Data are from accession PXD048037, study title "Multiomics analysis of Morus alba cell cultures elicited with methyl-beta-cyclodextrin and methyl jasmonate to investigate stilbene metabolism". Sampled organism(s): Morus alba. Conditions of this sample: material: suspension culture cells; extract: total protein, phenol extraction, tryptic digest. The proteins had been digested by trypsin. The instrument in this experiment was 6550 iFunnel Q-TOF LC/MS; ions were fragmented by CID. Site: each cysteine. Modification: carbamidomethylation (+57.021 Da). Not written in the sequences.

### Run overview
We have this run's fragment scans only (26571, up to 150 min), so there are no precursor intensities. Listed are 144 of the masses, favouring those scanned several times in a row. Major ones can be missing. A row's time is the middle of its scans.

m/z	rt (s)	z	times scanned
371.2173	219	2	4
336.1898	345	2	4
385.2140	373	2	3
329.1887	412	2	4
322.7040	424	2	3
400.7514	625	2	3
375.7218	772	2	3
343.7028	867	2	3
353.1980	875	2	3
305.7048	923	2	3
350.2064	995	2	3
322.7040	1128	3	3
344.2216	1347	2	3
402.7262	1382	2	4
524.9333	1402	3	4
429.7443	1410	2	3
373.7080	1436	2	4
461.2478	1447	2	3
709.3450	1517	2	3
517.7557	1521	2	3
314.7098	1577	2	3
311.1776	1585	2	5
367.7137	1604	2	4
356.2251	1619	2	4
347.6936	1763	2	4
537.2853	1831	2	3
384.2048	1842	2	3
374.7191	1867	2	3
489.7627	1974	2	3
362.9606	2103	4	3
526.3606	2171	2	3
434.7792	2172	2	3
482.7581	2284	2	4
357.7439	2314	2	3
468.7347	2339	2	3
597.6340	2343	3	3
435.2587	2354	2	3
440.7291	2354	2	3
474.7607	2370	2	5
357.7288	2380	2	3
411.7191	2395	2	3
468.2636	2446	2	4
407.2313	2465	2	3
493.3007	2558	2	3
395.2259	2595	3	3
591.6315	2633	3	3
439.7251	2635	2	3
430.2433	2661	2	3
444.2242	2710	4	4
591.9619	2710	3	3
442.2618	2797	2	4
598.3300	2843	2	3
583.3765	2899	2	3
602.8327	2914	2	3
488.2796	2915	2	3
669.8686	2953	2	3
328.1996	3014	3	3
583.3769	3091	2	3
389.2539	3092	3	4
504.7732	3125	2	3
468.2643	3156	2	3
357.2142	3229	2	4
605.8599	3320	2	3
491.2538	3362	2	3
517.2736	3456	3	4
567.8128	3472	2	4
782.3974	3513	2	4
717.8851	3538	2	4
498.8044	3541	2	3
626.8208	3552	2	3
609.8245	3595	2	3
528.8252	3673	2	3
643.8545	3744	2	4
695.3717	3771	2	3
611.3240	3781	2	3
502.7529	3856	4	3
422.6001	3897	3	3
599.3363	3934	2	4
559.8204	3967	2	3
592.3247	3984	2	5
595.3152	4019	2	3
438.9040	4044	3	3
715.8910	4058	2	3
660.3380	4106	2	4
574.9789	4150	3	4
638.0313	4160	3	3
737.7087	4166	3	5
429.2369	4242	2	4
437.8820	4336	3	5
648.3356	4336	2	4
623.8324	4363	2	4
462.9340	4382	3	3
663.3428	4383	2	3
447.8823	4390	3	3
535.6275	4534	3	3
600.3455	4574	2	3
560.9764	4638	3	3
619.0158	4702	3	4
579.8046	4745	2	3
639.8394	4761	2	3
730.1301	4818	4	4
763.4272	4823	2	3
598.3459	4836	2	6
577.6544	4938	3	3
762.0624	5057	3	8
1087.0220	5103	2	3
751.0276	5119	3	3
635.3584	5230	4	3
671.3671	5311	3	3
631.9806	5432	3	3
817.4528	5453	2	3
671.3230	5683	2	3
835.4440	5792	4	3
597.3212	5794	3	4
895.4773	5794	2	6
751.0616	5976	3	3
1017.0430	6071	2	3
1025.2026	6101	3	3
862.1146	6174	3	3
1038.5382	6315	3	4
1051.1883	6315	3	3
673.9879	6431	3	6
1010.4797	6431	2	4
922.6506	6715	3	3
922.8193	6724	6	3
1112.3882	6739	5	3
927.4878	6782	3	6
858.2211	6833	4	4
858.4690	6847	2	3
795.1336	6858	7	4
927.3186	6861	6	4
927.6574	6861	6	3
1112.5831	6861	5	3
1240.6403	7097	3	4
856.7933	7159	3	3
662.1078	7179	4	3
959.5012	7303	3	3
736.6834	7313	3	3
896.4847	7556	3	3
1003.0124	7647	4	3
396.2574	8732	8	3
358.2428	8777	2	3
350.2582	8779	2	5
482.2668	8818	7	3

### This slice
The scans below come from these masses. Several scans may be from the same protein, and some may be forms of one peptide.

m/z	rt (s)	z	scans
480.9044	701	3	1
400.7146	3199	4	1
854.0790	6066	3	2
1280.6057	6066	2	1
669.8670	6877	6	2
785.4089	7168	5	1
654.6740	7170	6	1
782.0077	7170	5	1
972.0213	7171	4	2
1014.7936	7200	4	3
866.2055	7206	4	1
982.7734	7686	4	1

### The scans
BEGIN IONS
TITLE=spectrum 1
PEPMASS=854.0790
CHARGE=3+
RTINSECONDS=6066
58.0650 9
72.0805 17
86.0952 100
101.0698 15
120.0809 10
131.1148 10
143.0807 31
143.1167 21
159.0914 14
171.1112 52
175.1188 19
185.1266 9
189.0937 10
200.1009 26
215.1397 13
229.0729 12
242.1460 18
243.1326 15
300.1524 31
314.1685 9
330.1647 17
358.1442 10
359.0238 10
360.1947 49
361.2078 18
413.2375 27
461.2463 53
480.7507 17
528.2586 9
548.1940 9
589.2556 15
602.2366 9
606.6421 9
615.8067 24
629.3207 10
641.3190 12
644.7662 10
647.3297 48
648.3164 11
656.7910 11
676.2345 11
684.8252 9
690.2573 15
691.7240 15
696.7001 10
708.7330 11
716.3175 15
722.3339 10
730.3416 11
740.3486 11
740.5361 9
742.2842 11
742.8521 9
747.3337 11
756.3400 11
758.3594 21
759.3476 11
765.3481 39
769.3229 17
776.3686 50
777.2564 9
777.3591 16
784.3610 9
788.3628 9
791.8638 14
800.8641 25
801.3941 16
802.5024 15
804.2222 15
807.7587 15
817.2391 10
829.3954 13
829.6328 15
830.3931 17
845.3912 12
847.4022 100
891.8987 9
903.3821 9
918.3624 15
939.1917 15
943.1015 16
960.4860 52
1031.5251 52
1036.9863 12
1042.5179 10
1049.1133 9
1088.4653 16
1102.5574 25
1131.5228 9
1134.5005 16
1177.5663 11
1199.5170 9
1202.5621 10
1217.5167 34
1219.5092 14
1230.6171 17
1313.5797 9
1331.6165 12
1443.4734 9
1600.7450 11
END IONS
ID: AVELDTESDGAEIQAALAEWTGQR (99%)
From: Glutaredoxin (L484_020532, W9SBA6, Morus notabilis)
Marked peaks: [(72.0805, "imm V"), (86.0952, "imm L/I"), (101.0698, "imm Q"), (143.0807, "internal-AA"), (143.1167, "a2"), (159.0914, "imm W"), (171.1112, "b2"), (175.1188, "y1"), (185.1266, "internal-AL"), (200.1009, "internal-QA"), (215.1397, "internal-EL-CO"), (243.1326, "internal-EL"), (300.1524, "b3"), (314.1685, "internal-AEI"), (330.1647, "internal-LDT"), (360.1947, "y3"), (413.2375, "b4"), (461.2463, "y4"), (480.7507, "y8++"), (528.2586, "b5"), (615.8067, "y11++"), (629.3207, "b6"), (647.3297, "y5"), (740.3486, "b7-H2O"), (758.3594, "b7"), (759.3476, "y6-NH3"), (776.3686, "y6"), (829.3954, "y7-H2O"), (830.3931, "y7-NH3"), (845.3912, "b8"), (847.4022, "y7"), (960.4860, "y8"), (1031.5251, "y9"), (1088.4653, "b11"), (1102.5574, "y10"), (1199.5170, "b12-H2O"), (1217.5167, "b12"), (1230.6171, "y11"), (1600.7450, "b16")]

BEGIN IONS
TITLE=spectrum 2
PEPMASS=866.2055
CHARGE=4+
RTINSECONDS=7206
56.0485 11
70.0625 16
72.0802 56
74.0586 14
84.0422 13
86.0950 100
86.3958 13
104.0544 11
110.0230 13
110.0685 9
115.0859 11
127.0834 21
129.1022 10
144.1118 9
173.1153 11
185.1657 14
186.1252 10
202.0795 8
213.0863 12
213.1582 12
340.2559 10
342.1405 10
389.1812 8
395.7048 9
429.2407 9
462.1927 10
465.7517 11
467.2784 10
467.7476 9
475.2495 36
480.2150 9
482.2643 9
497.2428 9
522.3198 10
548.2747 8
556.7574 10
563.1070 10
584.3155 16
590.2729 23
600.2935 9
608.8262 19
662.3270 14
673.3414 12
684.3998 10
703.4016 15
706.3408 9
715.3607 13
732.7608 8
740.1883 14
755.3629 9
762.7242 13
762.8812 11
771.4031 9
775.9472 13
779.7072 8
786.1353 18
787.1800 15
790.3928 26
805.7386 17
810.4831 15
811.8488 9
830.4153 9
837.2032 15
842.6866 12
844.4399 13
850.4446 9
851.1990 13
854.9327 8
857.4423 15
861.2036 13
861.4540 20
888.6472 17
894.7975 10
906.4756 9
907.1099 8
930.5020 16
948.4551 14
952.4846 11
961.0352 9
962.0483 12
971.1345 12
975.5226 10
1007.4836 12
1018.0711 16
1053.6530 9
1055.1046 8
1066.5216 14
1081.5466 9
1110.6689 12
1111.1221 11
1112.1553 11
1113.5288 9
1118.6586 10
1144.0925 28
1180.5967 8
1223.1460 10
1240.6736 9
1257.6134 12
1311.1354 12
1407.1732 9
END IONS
ID: unknown

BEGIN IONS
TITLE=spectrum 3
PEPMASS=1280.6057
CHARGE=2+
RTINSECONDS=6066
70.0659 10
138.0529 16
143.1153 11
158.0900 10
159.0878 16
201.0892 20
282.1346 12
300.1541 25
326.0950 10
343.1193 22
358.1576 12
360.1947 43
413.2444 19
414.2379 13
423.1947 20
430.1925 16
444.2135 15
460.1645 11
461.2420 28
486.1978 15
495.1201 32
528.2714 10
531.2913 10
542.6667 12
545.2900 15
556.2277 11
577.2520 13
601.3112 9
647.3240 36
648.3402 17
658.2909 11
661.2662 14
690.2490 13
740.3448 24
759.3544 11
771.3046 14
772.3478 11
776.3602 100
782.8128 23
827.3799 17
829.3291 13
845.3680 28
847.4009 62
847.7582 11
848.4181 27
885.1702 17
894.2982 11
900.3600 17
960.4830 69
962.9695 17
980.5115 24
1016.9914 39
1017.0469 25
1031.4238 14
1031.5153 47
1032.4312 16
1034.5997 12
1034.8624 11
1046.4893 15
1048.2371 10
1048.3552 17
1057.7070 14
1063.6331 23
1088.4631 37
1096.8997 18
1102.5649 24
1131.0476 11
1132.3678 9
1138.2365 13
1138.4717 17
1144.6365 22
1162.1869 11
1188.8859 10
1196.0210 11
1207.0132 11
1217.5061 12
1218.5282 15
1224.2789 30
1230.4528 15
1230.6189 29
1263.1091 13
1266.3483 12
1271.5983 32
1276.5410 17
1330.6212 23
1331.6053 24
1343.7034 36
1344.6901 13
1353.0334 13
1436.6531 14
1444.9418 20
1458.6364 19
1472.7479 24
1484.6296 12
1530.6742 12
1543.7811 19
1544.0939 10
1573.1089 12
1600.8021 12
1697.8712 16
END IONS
Same neutral mass as scan 1, at another charge and at about the same time. Shared peaks include that scan's y4, y5, y6, y7, y8, y9, y10 and y11.
ID: AVELDTESDGAEIQAALAEWTGQR (99%)
From: Glutaredoxin (L484_020532, W9SBA6, Morus notabilis)
Marked peaks: [(143.1153, "a2"), (158.0900, "y1-NH3"), (300.1541, "b3"), (358.1576, "internal-ELD"), (360.1947, "y3"), (413.2444, "b4"), (444.2135, "y4-NH3"), (461.2420, "y4"), (528.2714, "b5"), (647.3240, "y5"), (740.3448, "b7-H2O"), (759.3544, "y6-NH3"), (776.3602, "y6"), (827.3799, "b8-H2O"), (847.4009, "y7"), (960.4830, "y8"), (1016.9914, "y19++"), (1031.5153, "y9"), (1088.4631, "b11"), (1102.5649, "y10"), (1131.0476, "y21++"), (1217.5061, "b12"), (1230.6189, "y11"), (1271.5983, "parent-H2O++"), (1330.6212, "b13"), (1343.7034, "y12"), (1458.6364, "b14"), (1472.7479, "y13"), (1543.7811, "y14"), (1600.8021, "y15")]

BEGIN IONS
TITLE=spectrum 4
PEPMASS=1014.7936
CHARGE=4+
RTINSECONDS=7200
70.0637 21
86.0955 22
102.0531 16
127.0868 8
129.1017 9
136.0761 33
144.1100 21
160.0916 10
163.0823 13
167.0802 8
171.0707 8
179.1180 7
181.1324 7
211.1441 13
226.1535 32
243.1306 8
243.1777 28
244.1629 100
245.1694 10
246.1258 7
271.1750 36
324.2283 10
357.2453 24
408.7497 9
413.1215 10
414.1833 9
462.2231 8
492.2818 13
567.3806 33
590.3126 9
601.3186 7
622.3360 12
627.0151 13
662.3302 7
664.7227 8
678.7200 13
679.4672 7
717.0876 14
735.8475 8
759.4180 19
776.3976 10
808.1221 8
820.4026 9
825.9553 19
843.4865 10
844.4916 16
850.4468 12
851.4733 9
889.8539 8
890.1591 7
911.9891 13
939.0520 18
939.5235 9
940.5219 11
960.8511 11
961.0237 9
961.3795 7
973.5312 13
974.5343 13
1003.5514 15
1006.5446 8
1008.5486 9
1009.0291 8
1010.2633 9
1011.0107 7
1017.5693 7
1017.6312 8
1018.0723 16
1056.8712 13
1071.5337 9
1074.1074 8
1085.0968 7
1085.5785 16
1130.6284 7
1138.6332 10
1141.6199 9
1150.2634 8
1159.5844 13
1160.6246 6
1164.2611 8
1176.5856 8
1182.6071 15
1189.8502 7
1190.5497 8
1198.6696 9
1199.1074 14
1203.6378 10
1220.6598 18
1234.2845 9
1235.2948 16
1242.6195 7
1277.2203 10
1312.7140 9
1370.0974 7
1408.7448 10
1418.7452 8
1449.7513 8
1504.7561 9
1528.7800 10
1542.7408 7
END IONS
ID: K[Carbamyl]VPVLVHHDKPLAESQVILEYIDETWENYPILPK (30%); alternatively KVPVLVHHDK[Carbamyl]PLAESQVILEYIDETWENYPILPK (5%)
Too few site-determining ions to place the modification firmly.
From: glutathione transferase (L484_023664, W9RGX0, Morus notabilis), if the peptide is right
Marked peaks (first sequence): [(70.0637, "imm P"), (86.0955, "imm L/I"), (102.0531, "imm E"), (127.0868, "b2-H2O++"), (129.1017, "y1-H2O"), (136.0761, "imm Y"), (144.1100, "a1"), (226.1535, "y2-H2O"), (243.1777, "a2"), (244.1629, "y2"), (271.1750, "b2"), (357.2453, "y3"), (408.7497, "b7++"), (567.3806, "y5"), (678.7200, "b18+++"), (759.4180, "b20+++"), (844.4916, "y7"), (851.4733, "b22+++"), (961.0237, "b17++"), (973.5312, "y8"), (974.5343, "y8 M+1"), (1008.5486, "b18-H2O++"), (1010.2633, "parent-H2O++++"), (1017.5693, "b18++"), (1018.0723, "b18++ M+1"), (1071.5337, "b27+++"), (1074.1074, "b19++"), (1138.6332, "b20++"), (1159.5844, "y29+++"), (1242.6195, "y10-H2O")]

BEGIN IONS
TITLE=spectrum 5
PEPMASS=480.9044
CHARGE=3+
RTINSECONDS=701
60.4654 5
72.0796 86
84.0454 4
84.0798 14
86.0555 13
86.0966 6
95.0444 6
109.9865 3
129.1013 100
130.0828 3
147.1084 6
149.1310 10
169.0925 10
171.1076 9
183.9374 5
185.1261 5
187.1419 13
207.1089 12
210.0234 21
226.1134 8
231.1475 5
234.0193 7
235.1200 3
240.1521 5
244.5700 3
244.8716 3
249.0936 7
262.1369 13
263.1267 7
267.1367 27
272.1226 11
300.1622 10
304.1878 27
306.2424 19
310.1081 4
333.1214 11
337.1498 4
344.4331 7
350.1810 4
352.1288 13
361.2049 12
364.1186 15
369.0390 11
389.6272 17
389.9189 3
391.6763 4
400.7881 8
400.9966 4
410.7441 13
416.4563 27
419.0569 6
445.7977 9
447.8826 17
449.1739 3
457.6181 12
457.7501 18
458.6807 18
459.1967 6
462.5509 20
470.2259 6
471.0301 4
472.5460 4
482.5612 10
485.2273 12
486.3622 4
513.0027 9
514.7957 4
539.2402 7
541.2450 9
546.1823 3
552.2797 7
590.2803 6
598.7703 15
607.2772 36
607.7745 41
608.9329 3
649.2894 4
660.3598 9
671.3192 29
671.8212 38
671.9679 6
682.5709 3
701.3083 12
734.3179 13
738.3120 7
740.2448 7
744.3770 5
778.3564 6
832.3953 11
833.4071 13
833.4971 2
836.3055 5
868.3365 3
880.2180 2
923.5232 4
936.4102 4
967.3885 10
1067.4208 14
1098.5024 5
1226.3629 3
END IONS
ID: VKDEHGDGELVDK (99%)
From: 6-phosphogluconate dehydrogenase, decarboxylating (L484_012090, W9S0V2, Morus notabilis)
Marked peaks: [(72.0796, "imm V"), (84.0798, "imm K-NH3"), (86.0966, "imm L/I"), (129.1013, "y1-H2O"), (130.0828, "y1-NH3"), (262.1369, "y2"), (361.2049, "y3"), (485.2273, "y9++"), (541.2450, "y10-NH3++"), (590.2803, "b11++"), (607.2772, "y11++"), (607.7745, "y11++ M+1"), (649.2894, "b6-NH3"), (660.3598, "y6"), (671.3192, "y12++"), (671.8212, "y12++ M+1"), (832.3953, "y8"), (967.3885, "b9"), (1098.5024, "y10")]

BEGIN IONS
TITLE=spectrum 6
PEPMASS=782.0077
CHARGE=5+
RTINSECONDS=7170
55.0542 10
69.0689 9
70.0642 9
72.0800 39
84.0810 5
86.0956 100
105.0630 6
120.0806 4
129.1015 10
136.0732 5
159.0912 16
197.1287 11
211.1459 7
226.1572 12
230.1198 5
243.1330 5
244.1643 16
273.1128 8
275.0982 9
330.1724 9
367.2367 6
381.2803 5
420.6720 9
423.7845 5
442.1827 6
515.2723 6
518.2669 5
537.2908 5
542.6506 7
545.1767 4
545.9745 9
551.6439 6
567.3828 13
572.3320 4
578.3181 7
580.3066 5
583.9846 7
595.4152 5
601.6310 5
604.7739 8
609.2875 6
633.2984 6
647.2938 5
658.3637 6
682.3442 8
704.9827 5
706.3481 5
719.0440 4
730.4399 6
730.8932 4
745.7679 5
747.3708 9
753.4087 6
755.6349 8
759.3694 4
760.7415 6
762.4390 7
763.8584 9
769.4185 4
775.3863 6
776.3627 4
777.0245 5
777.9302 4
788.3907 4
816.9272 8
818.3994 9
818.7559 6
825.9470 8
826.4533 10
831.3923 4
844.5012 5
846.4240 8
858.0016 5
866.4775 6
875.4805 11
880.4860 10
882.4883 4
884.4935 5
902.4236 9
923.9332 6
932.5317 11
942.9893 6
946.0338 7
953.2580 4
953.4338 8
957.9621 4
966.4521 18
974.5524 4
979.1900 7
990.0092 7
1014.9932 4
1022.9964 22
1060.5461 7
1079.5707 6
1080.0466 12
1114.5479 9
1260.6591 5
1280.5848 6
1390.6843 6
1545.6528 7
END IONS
ID: VPVLVHHNKPLAESQVILEYIDETWENYPILPK with a sodium ion in place of a proton (+21.982 Da); the site is not settled (40%)
From: a variant or close relative of glutathione transferase (L484_023664, W9RGX0, Morus notabilis), if the peptide is right
Marked peaks: [(70.0642, "imm P"), (72.0800, "imm V"), (84.0810, "imm K-NH3"), (86.0956, "imm L/I"), (129.1015, "y1-H2O"), (136.0732, "imm Y"), (159.0912, "imm W"), (197.1287, "b2"), (244.1643, "y2"), (567.3828, "y5"), (580.3066, "y9++"), (706.3481, "y11++"), (730.4399, "y6"), (763.8584, "y12++"), (844.5012, "y7"), (866.4775, "b16-NH3++"), (966.4521, "y15++"), (1022.9964, "y16++"), (1260.6591, "y10")]

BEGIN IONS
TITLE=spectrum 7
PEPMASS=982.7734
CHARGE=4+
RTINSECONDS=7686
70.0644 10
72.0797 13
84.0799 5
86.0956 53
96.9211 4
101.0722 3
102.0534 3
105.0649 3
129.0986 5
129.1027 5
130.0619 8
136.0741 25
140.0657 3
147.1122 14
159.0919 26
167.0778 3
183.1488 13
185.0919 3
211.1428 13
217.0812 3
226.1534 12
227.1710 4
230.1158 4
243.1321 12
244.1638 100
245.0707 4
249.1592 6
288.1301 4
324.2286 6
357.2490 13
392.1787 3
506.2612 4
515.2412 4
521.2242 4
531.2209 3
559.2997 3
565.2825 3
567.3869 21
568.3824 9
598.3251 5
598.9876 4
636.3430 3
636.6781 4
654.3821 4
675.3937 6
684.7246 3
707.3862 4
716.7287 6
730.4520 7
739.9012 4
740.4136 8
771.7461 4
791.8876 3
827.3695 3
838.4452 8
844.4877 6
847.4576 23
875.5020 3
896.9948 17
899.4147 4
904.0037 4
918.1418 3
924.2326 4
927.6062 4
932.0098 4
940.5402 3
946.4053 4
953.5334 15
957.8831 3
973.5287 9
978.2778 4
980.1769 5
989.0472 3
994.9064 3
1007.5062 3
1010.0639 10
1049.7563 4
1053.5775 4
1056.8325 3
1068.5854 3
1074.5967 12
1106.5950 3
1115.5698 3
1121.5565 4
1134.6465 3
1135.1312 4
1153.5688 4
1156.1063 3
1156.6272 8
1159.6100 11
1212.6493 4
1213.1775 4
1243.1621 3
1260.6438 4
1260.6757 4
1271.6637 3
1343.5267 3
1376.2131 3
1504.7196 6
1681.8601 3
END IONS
ID: VPVLVHHDK[Carbamyl]PLAESQVILEYIDETWENYPILPK (70%); alternatively [Carbamyl]-VPVLVHHDKPLAESQVILEYIDETWENYPILPK (5%)
Too few site-determining ions to place the modification firmly.
From: glutathione transferase (L484_023664, W9RGX0, Morus notabilis), if the peptide is right
Marked peaks (first sequence): [(70.0644, "imm P"), (72.0797, "imm V"), (84.0799, "imm K-NH3"), (86.0956, "imm L/I"), (102.0534, "imm E"), (129.1027, "y1-H2O"), (136.0741, "imm Y"), (147.1122, "y1"), (159.0919, "imm W"), (183.1488, "internal-PL-CO"), (211.1428, "internal-PL"), (217.0812, "internal-ES"), (226.1534, "y2-H2O"), (243.1321, "internal-LE"), (244.1638, "y2"), (324.2286, "internal-PIL"), (357.2490, "y3"), (392.1787, "internal-YID"), (521.2242, "internal-EYID"), (531.2209, "internal-TWEN"), (567.3869, "y5"), (598.3251, "b16+++"), (675.3937, "b12++"), (716.7287, "b19+++"), (730.4520, "y6"), (739.9012, "b13++"), (838.4452, "b15-H2O++"), (844.4877, "y7"), (847.4576, "b15++"), (896.9948, "b16++"), (953.5334, "b17++"), (973.5287, "y8"), (978.2778, "parent-H2O++++"), (1010.0639, "b18++"), (1068.5854, "b9"), (1074.5967, "b19++"), (1153.5688, "b29+++"), (1156.1063, "b20++"), (1159.6100, "y9"), (1212.6493, "b21++"), (1260.6757, "y10"), (1376.2131, "b24-H2O++"), (1504.7196, "y12")]

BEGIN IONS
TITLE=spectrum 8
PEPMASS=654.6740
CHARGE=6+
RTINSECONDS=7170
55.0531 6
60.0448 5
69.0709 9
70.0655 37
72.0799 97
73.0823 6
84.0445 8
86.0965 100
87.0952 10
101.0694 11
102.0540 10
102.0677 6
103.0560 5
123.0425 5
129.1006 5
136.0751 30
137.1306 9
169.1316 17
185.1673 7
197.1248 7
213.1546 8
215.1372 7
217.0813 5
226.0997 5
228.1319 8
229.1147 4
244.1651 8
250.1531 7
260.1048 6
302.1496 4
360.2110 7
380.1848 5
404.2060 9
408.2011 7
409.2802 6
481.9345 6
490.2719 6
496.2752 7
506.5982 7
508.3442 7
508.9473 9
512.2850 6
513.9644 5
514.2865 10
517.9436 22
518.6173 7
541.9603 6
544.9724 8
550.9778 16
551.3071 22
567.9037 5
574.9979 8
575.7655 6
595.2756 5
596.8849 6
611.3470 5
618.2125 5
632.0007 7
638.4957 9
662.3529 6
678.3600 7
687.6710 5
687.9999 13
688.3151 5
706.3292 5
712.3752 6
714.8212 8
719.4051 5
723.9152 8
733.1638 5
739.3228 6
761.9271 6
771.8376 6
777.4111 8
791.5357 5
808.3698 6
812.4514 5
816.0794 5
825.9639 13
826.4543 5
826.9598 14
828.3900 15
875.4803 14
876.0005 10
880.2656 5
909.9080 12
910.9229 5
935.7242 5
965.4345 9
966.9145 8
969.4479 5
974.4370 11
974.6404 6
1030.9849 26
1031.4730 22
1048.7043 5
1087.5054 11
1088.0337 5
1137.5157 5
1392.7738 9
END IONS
ID: VPVLVHHDKPLAESQVILEYIDETWENYPILPK with a potassium ion in place of a proton (+37.956 Da); the site is not settled (40%)
From: glutathione transferase (L484_023664, W9RGX0, Morus notabilis), if the peptide is right
Marked peaks: [(60.0448, "imm S"), (70.0655, "imm P"), (72.0799, "imm V"), (73.0823, "imm V M+1"), (84.0445, "imm E-H2O"), (86.0965, "imm L/I"), (101.0694, "imm Q"), (102.0540, "imm E"), (129.1006, "y1-H2O"), (136.0751, "imm Y"), (169.1316, "a2"), (197.1248, "b2"), (217.0813, "internal-ES"), (228.1319, "internal-QV"), (244.1651, "y2"), (409.2802, "b4"), (508.3442, "b5"), (550.9778, "b15+++"), (551.3071, "b15+++ M+1"), (761.9271, "b14++"), (771.8376, "y12++"), (825.9639, "b15++"), (828.3900, "y13++"), (875.4803, "b16++"), (909.9080, "y14++"), (965.4345, "y15-H2O++"), (974.4370, "y15++"), (1030.9849, "y16++"), (1087.5054, "y17++")]

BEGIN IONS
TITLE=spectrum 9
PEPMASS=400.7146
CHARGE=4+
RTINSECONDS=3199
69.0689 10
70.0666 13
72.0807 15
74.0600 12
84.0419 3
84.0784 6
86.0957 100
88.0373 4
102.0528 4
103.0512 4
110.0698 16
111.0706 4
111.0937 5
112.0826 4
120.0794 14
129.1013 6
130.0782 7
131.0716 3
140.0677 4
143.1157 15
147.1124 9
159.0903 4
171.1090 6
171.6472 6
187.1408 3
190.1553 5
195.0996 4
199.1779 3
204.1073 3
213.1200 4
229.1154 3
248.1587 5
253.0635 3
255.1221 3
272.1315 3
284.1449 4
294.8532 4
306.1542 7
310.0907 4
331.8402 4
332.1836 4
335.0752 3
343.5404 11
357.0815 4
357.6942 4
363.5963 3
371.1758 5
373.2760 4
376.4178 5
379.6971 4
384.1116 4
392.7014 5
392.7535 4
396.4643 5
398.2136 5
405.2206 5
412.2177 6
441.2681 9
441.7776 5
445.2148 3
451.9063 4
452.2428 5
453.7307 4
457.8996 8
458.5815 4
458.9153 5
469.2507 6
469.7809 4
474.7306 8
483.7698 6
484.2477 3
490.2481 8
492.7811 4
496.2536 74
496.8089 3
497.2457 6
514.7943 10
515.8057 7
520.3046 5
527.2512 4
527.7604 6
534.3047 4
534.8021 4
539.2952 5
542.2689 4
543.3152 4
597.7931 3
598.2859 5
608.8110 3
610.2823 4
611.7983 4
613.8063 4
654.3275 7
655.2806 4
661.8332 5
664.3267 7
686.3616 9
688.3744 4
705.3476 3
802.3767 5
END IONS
ID: IDRPGLFHTEWTK (95%)
From: 6-phosphogluconate dehydrogenase, decarboxylating (L484_012090, W9S0V2, Morus notabilis)
Marked peaks: [(70.0666, "imm P"), (74.0600, "y1++"), (86.0957, "imm L/I"), (110.0698, "imm H"), (120.0794, "imm F"), (129.1013, "y1-H2O"), (147.1124, "y1"), (159.0903, "imm W"), (229.1154, "b2"), (248.1587, "y2"), (474.7306, "y7++"), (496.2536, "y12+++"), (539.2952, "b5"), (664.3267, "y5"), (686.3616, "y11++")]

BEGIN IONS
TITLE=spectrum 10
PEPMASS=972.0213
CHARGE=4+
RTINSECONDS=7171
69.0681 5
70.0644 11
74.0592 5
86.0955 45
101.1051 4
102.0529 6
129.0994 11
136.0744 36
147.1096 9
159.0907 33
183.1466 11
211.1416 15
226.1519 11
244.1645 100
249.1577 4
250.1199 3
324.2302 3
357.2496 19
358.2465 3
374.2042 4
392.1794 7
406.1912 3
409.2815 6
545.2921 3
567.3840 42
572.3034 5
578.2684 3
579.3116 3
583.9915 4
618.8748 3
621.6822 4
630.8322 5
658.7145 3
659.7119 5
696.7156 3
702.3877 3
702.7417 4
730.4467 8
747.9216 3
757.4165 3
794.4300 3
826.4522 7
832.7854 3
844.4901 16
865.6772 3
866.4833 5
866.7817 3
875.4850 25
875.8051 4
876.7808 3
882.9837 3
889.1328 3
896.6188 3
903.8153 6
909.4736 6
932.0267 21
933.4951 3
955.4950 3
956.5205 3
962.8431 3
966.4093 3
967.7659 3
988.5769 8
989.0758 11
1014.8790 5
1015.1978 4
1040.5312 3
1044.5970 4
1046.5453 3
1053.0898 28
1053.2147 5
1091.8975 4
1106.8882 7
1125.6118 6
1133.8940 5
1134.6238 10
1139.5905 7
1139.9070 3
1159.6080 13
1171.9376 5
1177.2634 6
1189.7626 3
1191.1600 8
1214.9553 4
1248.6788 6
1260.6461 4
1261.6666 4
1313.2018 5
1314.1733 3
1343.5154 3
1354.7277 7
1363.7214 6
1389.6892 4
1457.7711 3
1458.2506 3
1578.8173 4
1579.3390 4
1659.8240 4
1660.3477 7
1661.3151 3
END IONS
ID: VPVLVHHDKPLAESQVILEYIDETWENYPILPK (99%)
From: glutathione transferase (L484_023664, W9RGX0, Morus notabilis)
Marked peaks: [(70.0644, "imm P"), (74.0592, "y1++"), (86.0955, "imm L/I"), (136.0744, "imm Y"), (159.0907, "imm W"), (183.1466, "internal-PL-CO"), (211.1416, "internal-PL"), (226.1519, "y2-H2O"), (244.1645, "y2"), (357.2496, "y3"), (374.2042, "internal-YPI"), (392.1794, "internal-YID"), (409.2815, "b4"), (567.3840, "y5"), (583.9915, "b16+++"), (621.6822, "b17+++"), (630.8322, "y10++"), (702.3877, "b19+++"), (730.4467, "y6"), (794.4300, "b21+++"), (832.7854, "b22+++"), (844.4901, "y7"), (866.4833, "b16-H2O++"), (875.4850, "b16++"), (875.8051, "b23+++"), (909.4736, "b24+++"), (932.0267, "b17++"), (956.5205, "y8-NH3"), (967.7659, "parent-NH3++++"), (988.5769, "b18++"), (989.0758, "b18++ M+1"), (1044.5970, "b19-NH3++"), (1053.0898, "b19++"), (1106.8882, "b28+++"), (1125.6118, "b20-H2O++"), (1134.6238, "b20++"), (1159.6080, "y9"), (1191.1600, "b21++"), (1248.6788, "b22++"), (1260.6461, "y10"), (1313.2018, "b23++"), (1354.7277, "b24-H2O++"), (1363.7214, "b24++"), (1389.6892, "y11"), (1659.8240, "b28++")]

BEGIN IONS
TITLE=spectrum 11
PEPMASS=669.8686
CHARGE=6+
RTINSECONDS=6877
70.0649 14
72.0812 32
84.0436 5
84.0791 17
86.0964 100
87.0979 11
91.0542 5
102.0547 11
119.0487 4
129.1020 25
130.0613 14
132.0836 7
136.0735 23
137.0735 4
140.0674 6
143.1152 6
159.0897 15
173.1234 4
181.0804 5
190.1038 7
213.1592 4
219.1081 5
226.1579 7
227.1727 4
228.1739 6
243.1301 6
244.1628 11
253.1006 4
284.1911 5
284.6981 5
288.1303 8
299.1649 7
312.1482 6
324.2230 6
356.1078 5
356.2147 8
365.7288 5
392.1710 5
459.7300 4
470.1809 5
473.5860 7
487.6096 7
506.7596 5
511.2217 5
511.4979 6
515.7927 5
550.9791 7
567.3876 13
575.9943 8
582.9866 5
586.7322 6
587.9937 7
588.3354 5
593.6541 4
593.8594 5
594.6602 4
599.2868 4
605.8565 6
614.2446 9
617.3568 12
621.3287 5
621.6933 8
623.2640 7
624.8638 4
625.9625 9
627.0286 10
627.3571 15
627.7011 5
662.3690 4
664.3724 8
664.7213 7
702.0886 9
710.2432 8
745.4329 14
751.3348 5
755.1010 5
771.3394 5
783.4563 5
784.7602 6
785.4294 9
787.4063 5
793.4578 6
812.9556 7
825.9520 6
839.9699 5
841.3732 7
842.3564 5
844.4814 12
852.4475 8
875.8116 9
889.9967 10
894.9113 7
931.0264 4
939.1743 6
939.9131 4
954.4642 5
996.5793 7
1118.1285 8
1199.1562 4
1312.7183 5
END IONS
ID: KVPVLVHHDKPLAESQVILEYIDETWENYPILPK with an M+1 precursor (40%); alternatively KVPVLVHHNKPLAESQVILEYIDETWENYPILPK with an M+2 precursor (15%); alternatively KVPVLVHHN[Deamidated]KPLAESQVILEYIDETWENYPILPK with an M+1 precursor (15%)
From: glutathione transferase (L484_023664, W9RGX0, Morus notabilis), if the peptide is right
Marked peaks (first sequence): [(70.0649, "imm P"), (72.0812, "imm V"), (84.0436, "imm E-H2O"), (84.0791, "imm K-NH3"), (86.0964, "imm L/I"), (102.0547, "imm E"), (129.1020, "y1-H2O"), (136.0735, "imm Y"), (159.0897, "imm W"), (228.1739, "b2"), (244.1628, "y2"), (356.2147, "internal-ILE"), (365.7288, "y6++"), (550.9791, "b15+++"), (567.3876, "y5"), (617.3568, "b11-NH3++"), (702.0886, "b19+++"), (844.4814, "y7"), (889.9967, "b16++"), (931.0264, "b17-NH3++"), (1312.7183, "b23++")]

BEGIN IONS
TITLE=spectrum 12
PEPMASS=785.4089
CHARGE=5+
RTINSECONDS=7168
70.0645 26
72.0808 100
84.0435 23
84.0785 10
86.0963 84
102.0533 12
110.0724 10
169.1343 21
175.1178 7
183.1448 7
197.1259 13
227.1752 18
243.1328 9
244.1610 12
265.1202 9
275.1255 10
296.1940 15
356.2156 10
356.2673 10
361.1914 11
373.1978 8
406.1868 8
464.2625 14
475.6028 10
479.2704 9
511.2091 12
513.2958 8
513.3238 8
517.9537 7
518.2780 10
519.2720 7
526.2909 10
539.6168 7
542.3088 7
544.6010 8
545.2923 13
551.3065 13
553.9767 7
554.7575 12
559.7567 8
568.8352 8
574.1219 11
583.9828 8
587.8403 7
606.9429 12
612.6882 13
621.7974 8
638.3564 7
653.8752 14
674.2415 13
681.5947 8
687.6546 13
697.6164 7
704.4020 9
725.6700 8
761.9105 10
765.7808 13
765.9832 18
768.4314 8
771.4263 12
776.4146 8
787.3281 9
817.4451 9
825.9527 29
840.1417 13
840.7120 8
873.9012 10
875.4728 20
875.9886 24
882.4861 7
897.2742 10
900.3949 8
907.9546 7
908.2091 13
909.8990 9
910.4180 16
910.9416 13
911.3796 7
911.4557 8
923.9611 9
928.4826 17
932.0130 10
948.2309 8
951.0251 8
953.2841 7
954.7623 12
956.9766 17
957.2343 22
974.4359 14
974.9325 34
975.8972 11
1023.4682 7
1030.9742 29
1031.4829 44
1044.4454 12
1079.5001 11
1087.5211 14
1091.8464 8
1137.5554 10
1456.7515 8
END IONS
ID: VPVLVHHDKPLAESQVILEYIDETWENYPILPK, carrying a calcium ion in place of two protons (+37.947 Da) at an undetermined site (40%)
From: glutathione transferase (L484_023664, W9RGX0, Morus notabilis), if the peptide is right
Marked peaks: [(70.0645, "imm P"), (72.0808, "imm V"), (84.0435, "imm E-H2O"), (84.0785, "imm K-NH3"), (86.0963, "imm L/I"), (102.0533, "imm E"), (110.0724, "imm H"), (169.1343, "a2"), (197.1259, "b2"), (244.1610, "y2"), (296.1940, "b3"), (356.2156, "internal-ILE"), (479.2704, "b13+++"), (513.2958, "b9++"), (519.2720, "internal-ILEY"), (583.9828, "b16+++"), (653.8752, "b12++"), (761.9105, "b14++"), (817.4451, "b15-NH3++"), (825.9527, "b15++"), (875.4728, "b16++"), (909.8990, "y14++"), (932.0130, "b17++"), (974.4359, "y15++"), (1030.9742, "y16++"), (1031.4829, "y16++ M+1"), (1087.5211, "y17++"), (1456.7515, "b25++")]

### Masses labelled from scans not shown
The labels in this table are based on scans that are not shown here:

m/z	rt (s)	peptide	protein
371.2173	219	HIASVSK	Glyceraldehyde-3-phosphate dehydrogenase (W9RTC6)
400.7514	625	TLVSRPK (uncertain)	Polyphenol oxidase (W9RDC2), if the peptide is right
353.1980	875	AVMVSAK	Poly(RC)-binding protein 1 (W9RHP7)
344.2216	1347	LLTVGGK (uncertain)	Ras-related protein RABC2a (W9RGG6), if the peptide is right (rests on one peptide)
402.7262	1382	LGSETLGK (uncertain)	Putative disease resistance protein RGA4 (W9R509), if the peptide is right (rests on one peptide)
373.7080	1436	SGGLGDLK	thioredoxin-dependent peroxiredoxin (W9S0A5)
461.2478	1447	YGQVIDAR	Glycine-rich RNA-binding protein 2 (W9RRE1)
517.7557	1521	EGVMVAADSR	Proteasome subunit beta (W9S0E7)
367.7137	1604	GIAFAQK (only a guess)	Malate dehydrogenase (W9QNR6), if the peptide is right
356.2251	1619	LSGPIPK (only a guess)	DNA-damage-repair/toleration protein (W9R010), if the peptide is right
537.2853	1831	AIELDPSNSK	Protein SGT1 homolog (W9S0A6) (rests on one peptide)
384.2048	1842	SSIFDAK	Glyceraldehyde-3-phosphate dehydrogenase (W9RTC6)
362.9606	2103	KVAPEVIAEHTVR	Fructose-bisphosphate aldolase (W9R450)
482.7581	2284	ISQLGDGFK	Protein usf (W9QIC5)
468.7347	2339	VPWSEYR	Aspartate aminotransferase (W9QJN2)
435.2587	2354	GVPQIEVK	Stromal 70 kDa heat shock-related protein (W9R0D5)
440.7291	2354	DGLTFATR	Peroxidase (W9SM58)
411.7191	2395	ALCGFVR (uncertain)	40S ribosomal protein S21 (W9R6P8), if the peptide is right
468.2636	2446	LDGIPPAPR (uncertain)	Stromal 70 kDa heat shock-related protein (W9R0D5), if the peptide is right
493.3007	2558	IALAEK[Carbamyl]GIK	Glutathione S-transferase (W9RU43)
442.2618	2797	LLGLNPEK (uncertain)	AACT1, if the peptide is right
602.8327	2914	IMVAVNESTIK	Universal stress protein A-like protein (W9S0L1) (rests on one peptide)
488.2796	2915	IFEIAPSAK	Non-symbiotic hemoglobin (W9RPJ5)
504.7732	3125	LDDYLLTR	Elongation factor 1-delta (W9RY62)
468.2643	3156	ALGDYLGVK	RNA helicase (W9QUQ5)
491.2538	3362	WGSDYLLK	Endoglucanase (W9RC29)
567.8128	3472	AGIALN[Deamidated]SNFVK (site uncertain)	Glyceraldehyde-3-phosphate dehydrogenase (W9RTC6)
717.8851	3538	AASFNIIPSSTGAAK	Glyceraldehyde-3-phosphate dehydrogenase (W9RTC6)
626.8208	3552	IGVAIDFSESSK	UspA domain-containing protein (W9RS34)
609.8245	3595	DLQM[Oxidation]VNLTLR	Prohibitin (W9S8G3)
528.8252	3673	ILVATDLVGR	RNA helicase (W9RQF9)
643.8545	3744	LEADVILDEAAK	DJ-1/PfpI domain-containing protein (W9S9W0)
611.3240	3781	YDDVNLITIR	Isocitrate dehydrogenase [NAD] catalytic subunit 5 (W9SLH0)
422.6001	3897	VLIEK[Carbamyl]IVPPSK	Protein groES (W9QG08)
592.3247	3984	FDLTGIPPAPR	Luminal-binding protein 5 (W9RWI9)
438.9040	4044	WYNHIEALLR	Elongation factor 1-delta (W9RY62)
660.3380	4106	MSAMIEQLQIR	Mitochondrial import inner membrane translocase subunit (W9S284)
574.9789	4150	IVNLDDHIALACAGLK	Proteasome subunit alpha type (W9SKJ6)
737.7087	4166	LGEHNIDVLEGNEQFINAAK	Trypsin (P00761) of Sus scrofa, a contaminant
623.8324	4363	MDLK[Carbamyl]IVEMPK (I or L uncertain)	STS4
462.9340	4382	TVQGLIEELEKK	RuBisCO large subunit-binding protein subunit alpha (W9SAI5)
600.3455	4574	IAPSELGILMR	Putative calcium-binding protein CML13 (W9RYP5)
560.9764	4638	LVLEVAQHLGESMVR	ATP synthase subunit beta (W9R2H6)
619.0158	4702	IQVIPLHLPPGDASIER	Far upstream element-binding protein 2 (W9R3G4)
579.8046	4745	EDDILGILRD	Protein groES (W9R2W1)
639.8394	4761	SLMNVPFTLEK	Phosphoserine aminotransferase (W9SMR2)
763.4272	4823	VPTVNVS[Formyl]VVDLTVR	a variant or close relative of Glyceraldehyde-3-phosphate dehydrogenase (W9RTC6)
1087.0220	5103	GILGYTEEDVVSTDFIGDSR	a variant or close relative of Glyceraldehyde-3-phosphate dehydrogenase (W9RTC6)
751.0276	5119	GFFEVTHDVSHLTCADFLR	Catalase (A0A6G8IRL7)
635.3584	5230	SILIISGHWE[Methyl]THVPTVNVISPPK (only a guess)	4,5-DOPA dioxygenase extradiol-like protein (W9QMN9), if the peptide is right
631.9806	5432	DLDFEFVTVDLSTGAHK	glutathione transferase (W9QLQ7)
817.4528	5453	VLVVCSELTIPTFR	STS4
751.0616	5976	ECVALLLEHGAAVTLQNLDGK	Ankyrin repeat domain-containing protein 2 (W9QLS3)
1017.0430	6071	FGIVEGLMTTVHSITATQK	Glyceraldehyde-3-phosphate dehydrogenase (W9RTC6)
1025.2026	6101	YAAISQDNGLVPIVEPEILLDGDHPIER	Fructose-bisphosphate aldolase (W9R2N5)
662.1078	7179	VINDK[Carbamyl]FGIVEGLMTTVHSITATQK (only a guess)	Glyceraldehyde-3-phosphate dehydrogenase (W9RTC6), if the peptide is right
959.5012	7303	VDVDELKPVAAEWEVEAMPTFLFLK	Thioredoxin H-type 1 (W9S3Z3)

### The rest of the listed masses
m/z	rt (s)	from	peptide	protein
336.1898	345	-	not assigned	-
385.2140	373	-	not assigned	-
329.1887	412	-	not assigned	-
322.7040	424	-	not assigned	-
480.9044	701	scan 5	VKDEHGDGELVDK	6-phosphogluconate dehydrogenase, decarboxylating (W9S0V2)
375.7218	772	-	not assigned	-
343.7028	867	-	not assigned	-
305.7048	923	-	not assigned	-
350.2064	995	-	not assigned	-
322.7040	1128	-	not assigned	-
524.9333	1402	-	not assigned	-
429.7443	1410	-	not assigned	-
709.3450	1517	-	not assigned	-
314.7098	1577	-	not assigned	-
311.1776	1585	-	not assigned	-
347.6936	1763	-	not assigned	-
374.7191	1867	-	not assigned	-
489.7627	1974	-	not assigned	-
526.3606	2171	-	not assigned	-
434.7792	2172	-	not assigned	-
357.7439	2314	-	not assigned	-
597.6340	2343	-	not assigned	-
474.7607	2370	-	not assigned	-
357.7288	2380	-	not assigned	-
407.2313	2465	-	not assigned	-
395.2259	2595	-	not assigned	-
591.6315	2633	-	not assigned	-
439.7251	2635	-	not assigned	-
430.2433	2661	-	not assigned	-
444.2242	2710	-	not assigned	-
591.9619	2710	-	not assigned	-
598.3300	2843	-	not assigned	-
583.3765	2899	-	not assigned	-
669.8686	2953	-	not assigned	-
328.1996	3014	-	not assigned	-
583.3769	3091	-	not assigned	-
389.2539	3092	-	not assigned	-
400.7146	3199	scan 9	IDRPGLFHTEWTK	6-phosphogluconate dehydrogenase, decarboxylating (W9S0V2)
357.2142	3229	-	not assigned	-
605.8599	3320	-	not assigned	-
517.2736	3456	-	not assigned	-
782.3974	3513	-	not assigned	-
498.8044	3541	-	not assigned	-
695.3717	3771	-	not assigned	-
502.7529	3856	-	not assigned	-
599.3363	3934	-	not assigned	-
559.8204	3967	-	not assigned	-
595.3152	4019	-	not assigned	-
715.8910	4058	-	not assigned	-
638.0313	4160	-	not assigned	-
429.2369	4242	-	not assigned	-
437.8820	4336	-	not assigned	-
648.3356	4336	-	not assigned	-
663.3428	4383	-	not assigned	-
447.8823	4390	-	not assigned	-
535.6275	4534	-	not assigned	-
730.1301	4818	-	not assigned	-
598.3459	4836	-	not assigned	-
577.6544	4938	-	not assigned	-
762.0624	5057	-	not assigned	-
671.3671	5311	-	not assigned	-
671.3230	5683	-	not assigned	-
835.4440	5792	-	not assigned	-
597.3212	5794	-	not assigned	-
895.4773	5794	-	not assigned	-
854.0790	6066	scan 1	AVELDTESDGAEIQAALAEWTGQR	Glutaredoxin (W9SBA6)
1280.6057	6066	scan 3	AVELDTESDGAEIQAALAEWTGQR	Glutaredoxin (W9SBA6)
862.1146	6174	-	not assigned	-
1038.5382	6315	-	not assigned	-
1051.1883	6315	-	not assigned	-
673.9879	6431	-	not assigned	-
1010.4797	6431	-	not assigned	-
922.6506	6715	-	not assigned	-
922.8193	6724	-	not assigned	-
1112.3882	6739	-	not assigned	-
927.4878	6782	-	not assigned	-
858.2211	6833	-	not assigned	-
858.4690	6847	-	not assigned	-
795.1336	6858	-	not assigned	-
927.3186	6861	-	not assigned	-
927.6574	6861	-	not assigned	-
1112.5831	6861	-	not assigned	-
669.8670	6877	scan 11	KVPVLVHHDKPLAESQVILEYIDETWENYPILPK with an M+1 precursor (only a guess)	glutathione transferase (W9RGX0), if the peptide is right
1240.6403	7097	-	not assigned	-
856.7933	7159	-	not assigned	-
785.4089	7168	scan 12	VPVLVHHDKPLAESQVILEYIDETWENYPILPK plus a calcium ion in place of two protons (+37.947 Da), site not determined (only a guess)	glutathione transferase (W9RGX0), if the peptide is right
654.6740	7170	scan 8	VPVLVHHDKPLAESQVILEYIDETWENYPILPK and a potassium ion in place of a proton (+37.956 Da), position not fixed by the fragments (only a guess)	glutathione transferase (W9RGX0), if the peptide is right
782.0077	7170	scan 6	VPVLVHHNKPLAESQVILEYIDETWENYPILPK + a sodium ion in place of a proton (+21.982 Da) (site open) (only a guess)	a variant or close relative of glutathione transferase (W9RGX0), if the peptide is right
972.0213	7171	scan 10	VPVLVHHDKPLAESQVILEYIDETWENYPILPK	glutathione transferase (W9RGX0)
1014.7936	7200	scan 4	K[Carbamyl]VPVLVHHDKPLAESQVILEYIDETWENYPILPK (only a guess)	glutathione transferase (W9RGX0), if the peptide is right
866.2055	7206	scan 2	not assigned	-
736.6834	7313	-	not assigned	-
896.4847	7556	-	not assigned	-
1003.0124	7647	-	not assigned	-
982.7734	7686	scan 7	VPVLVHHDK[Carbamyl]PLAESQVILEYIDETWENYPILPK (uncertain)	glutathione transferase (W9RGX0), if the peptide is right
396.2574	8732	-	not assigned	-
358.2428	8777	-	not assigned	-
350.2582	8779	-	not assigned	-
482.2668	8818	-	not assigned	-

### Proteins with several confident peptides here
- Scans 5 and 9: 2 peptides of 6-phosphogluconate dehydrogenase, decarboxylating (L484_012090, W9S0V2, Morus notabilis). These scans cover residues 247-259 and 470-482 of its 495 residues.